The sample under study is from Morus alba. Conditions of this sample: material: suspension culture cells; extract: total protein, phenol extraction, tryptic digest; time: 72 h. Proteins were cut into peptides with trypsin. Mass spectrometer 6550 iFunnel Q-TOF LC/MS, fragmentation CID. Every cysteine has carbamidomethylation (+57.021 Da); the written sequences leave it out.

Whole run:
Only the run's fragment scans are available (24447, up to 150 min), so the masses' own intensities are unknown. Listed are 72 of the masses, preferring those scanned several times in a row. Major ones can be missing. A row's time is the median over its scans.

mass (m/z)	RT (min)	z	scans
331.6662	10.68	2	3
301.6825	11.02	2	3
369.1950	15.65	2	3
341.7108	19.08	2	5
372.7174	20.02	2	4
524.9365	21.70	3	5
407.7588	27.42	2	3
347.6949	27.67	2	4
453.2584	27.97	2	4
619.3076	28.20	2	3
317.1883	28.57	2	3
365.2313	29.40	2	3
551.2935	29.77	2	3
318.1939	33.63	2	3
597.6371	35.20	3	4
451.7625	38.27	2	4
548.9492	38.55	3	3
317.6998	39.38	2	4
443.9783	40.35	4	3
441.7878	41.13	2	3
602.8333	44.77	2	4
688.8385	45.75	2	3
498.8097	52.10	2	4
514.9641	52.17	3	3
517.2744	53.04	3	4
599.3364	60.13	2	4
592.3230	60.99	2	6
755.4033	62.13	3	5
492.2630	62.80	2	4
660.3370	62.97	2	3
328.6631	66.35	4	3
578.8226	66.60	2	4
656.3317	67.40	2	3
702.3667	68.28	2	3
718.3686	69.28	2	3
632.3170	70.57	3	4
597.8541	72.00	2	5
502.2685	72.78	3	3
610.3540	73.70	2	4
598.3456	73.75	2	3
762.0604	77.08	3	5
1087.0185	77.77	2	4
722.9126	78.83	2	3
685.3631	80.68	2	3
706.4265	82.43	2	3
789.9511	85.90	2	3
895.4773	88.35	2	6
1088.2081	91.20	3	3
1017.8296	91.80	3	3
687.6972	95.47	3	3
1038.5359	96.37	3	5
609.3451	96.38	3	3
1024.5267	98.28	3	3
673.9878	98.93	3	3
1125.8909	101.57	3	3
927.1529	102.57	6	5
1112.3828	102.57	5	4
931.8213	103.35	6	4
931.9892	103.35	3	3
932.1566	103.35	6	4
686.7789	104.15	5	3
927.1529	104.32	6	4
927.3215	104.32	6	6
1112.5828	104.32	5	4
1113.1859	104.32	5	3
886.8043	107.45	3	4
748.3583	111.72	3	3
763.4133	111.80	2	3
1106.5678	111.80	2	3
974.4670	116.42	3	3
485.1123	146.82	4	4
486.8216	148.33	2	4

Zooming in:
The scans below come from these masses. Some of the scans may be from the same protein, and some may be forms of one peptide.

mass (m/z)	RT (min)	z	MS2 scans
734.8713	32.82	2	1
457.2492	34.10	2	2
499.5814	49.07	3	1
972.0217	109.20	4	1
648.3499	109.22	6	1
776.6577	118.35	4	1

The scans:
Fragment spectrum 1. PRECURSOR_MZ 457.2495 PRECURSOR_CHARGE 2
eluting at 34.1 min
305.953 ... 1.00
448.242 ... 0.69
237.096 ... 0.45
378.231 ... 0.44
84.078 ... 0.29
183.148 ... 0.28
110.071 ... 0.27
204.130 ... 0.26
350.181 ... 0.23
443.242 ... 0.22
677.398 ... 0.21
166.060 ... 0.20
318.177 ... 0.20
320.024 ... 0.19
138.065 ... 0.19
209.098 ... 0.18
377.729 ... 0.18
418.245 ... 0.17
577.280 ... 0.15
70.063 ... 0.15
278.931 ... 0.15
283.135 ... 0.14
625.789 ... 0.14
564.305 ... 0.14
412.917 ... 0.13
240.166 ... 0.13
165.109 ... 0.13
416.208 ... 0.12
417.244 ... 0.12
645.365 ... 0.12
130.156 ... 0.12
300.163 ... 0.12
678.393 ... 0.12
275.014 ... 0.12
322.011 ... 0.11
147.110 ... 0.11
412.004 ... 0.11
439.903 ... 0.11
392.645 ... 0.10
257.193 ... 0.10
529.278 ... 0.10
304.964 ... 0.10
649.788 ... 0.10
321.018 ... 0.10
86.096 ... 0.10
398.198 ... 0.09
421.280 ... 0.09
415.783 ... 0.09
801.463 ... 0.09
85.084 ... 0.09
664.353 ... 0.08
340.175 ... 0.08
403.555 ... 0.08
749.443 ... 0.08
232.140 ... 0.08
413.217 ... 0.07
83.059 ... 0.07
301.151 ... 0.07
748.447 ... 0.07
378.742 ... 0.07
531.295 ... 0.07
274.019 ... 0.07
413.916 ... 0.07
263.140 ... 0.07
Peak identities: none made
Interpretation: unknown

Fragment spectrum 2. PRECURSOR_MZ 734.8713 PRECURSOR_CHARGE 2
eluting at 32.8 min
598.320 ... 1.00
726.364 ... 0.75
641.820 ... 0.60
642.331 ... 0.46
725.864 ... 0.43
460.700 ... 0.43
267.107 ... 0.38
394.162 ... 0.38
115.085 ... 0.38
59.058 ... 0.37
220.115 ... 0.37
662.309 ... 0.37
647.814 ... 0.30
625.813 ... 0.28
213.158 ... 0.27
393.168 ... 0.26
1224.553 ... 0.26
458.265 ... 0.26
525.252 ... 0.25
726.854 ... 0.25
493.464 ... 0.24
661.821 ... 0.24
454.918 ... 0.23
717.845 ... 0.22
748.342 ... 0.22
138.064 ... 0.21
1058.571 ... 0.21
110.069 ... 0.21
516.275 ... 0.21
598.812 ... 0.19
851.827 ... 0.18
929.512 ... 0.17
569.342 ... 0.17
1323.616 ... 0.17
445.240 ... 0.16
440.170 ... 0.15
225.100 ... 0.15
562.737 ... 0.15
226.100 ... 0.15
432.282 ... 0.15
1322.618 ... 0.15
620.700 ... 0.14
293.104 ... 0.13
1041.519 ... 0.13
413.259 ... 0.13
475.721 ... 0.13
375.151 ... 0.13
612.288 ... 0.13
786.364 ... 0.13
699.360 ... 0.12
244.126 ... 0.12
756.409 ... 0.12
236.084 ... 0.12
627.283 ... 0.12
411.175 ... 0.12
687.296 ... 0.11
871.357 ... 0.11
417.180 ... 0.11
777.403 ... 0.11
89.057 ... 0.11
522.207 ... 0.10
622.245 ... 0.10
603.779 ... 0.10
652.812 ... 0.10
Peak identities:
110.069: imm H
393.168: b3-H2O
411.175: b3
432.282: y4
522.207: b4-H2O
569.342: y5
598.320: y10(2+)
603.779: b10-NH3(2+)
612.288: b10(2+)
641.820: y11(2+)
652.812: b11-H2O(2+)
661.821: b11(2+)
687.296: b5
725.864: precursor-H2O(2+)
726.364: precursor-NH3(2+)
786.364: b6
929.512: y8
1041.519: y9-NH3
1058.571: y9
1322.618: b11
1323.616: b11 isotope
Interpretation: WSHEFVNHSVVK, probability 0.99
Source protein: glutathione transferase (L484_023664, W9RGX0, Morus notabilis)

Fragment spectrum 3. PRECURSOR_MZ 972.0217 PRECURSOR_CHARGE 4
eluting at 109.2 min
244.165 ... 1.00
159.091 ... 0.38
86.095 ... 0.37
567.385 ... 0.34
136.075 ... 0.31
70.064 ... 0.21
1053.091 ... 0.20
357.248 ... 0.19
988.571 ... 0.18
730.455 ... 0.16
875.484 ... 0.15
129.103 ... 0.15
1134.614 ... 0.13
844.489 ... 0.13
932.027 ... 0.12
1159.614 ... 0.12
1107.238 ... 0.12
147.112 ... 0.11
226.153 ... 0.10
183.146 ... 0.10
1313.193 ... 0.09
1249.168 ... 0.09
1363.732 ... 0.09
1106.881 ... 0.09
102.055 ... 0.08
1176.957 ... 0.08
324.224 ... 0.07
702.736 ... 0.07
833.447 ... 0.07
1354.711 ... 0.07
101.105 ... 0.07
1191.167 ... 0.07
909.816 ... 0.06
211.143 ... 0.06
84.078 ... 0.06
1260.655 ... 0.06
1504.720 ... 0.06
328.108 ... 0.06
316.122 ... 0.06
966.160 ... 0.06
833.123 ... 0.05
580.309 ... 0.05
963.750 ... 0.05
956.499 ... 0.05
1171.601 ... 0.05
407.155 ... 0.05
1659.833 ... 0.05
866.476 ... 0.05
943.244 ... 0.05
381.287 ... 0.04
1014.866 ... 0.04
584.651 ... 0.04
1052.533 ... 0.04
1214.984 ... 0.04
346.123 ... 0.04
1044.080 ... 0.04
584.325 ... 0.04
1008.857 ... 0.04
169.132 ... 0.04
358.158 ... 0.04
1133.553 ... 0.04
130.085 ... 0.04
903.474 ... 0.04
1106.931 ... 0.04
Peak identities:
70.064: imm P
86.095: imm L/I
102.055: imm E
129.103: y1-H2O
130.085: y1-NH3
136.075: imm Y
147.112: y1
159.091: imm W
169.132: a2
211.143: internal-PL
226.153: y2-H2O
244.165: y2
346.123: internal-DET
357.248: y3
358.158: internal-IDE
407.155: internal-ENY
567.385: y5
580.309: y9(2+)
730.455: y6
844.489: y7
866.476: b16-H2O(2+)
875.484: b16(2+)
932.027: b17(2+)
956.499: y8-NH3
988.571: b18(2+)
1044.080: b19-H2O(2+)
1052.533: b27(3+)
1053.091: b19(2+)
1106.881: b28(3+)
1134.614: b20(2+)
1159.614: y9
1176.957: b30(3+)
1191.167: b21(2+)
1260.655: y10
1313.193: b23(2+)
1354.711: b24-H2O(2+)
1363.732: b24(2+)
1504.720: y12
1659.833: b28(2+)
Interpretation: VPVLVHHDKPLAESQVILEYIDETWENYPILPK, probability 0.90
Source protein: glutathione transferase (L484_023664, W9RGX0, Morus notabilis)

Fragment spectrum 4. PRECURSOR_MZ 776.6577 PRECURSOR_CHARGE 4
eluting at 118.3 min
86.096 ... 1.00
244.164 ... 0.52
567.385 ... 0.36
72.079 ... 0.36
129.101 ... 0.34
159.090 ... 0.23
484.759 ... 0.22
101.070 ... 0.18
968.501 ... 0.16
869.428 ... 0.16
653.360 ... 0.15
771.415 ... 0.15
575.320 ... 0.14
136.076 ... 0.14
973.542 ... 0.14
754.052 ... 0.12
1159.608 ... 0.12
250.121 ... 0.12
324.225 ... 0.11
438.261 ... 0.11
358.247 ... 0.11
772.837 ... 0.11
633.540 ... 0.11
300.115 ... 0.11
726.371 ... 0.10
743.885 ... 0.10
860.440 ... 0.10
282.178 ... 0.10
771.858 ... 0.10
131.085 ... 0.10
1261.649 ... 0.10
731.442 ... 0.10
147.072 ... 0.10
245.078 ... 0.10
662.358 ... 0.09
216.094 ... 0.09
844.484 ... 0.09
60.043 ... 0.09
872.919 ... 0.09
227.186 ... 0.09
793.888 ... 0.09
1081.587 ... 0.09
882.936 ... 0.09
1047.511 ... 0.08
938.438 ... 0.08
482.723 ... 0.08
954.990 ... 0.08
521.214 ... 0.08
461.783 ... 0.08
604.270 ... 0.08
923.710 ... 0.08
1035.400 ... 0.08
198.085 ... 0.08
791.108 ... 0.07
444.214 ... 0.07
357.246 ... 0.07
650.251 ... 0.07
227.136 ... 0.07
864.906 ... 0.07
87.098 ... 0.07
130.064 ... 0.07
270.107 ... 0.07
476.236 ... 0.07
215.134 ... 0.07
Relative to scan 3, the neutral mass is about 781.46 Da lighter. Shared peaks include scan 3's y2, y3, y5, y7 and y9. Shifted by that mass, divided by the ion's charge: scan 3's b16(2+) to 484.759 (b9(2+) here), b19(2+) to 662.358 (b12(2+) here), b20(2+) to 743.885 (b13(2+) here).
Peak identities:
60.043: imm S
72.079: imm V
86.096: imm L/I
87.098: imm L/I isotope
101.070: imm Q
129.101: y1-H2O
136.076: imm Y
159.090: imm W
227.136: y2-NH3
244.164: y2
245.078: internal-DE
282.178: internal-PLA
324.225: internal-PIL
357.246: y3
476.236: b9-NH3(2+)
484.759: b9(2+)
567.385: y5
653.360: b12-H2O(2+)
662.358: b12(2+)
743.885: b13(2+)
844.484: y7
869.428: b8
968.501: b9
973.542: y8
1081.587: b10
1159.608: y9
Interpretation: DKPLAESQVILEYIDETWENYPILPK, probability 0.90
Source protein: glutathione transferase (L484_023664, W9RGX0, Morus notabilis)

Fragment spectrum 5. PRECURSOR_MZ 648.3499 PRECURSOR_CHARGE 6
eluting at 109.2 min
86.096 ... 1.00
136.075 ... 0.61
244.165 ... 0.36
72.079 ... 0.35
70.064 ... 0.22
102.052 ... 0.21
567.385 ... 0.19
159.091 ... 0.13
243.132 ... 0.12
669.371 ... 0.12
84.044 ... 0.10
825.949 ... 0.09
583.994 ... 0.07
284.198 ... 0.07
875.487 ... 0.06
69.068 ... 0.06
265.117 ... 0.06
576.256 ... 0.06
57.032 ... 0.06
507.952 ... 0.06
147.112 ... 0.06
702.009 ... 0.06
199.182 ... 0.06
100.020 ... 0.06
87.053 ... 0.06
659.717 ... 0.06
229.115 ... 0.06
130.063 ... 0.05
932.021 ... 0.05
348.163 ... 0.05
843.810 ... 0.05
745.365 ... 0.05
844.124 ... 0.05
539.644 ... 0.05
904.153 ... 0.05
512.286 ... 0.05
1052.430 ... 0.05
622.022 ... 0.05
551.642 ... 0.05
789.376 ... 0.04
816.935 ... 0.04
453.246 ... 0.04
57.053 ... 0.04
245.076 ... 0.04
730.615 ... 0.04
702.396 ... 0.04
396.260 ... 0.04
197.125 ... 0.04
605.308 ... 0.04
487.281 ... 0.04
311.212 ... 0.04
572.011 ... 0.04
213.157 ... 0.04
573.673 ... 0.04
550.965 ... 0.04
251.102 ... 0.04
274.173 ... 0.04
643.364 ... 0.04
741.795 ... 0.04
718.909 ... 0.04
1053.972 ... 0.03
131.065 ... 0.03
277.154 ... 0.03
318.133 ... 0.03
Same neutral mass as scan 3, at another charge and at about the same time. Recurring here: that scan's b16(2+), b17(2+), y1, y2 and y5.
Peak identities:
70.064: imm P
72.079: imm V
84.044: imm E-H2O
86.096: imm L/I
136.075: imm Y
147.112: y1
159.091: imm W
197.125: b2
229.115: internal-ID
243.132: internal-LE
244.165: y2
245.076: internal-DE
277.154: internal-YI
284.198: y5(2+)
550.965: b15(3+)
567.385: y5
583.994: b16(3+)
702.396: b19(3+)
816.935: b15-H2O(2+)
825.949: b15(2+)
875.487: b16(2+)
932.021: b17(2+)
Interpretation: VPVLVHHDKPLAESQVILEYIDETWENYPILPK, probability 0.90
Source protein: glutathione transferase (L484_023664, W9RGX0, Morus notabilis)

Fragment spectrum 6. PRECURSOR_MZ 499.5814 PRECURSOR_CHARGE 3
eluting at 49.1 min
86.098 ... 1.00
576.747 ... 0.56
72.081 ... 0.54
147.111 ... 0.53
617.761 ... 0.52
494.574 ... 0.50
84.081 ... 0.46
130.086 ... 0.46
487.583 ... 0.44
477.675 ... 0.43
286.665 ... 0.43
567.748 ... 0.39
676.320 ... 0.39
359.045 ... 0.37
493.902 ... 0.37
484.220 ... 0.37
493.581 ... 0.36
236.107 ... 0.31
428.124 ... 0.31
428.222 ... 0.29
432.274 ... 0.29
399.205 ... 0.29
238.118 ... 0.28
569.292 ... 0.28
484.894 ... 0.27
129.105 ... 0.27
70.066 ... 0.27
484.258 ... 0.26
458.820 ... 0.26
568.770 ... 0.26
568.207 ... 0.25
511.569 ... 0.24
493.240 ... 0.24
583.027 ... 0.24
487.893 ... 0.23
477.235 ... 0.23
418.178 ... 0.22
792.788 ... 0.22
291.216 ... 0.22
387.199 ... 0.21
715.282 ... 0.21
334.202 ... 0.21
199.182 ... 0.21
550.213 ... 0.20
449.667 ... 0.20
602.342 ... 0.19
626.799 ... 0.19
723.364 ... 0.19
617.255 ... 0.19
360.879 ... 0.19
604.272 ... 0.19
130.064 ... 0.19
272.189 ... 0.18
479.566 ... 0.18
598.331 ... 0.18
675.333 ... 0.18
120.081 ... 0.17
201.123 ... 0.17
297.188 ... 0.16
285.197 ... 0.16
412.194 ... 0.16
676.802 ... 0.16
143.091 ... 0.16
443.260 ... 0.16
Peak identities:
72.081: imm V
84.081: imm K-NH3
120.081: imm F
130.086: y1-NH3
147.111: y1
399.205: y10(3+)
432.274: y4
493.581: precursor-H2O(3+)
493.902: precursor-NH3(3+)
567.748: b9-H2O(2+)
568.207: b4
576.747: b9(2+)
617.255: b10-H2O(2+)
617.761: b10-NH3(2+)
715.282: b5
Interpretation: (fo)-WSHEFVNHSVVK, probability 0.25; or another sequence or form, probability 0.75
Source protein: glutathione transferase (L484_023664, W9RGX0, Morus notabilis), if the peptide is right

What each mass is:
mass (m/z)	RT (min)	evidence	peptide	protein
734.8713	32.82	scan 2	WSHEFVNHSVVK	glutathione transferase (W9RGX0)
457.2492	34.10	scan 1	no label	-
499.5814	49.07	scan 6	(fo)-WSHEFVNHSVVK (only a guess)	glutathione transferase (W9RGX0), if the peptide is right
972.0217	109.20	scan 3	VPVLVHHDKPLAESQVILEYIDETWENYPILPK	glutathione transferase (W9RGX0)
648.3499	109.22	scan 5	VPVLVHHDKPLAESQVILEYIDETWENYPILPK	glutathione transferase (W9RGX0)
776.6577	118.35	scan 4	DKPLAESQVILEYIDETWENYPILPK	glutathione transferase (W9RGX0)

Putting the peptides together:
- Scans 2, 3, 4 and 5: 3 peptides of glutathione transferase (L484_023664, W9RGX0, Morus notabilis). These scans cover residues 54-86 and 184-195 of its 217 residues. Scan 6 may belong here too.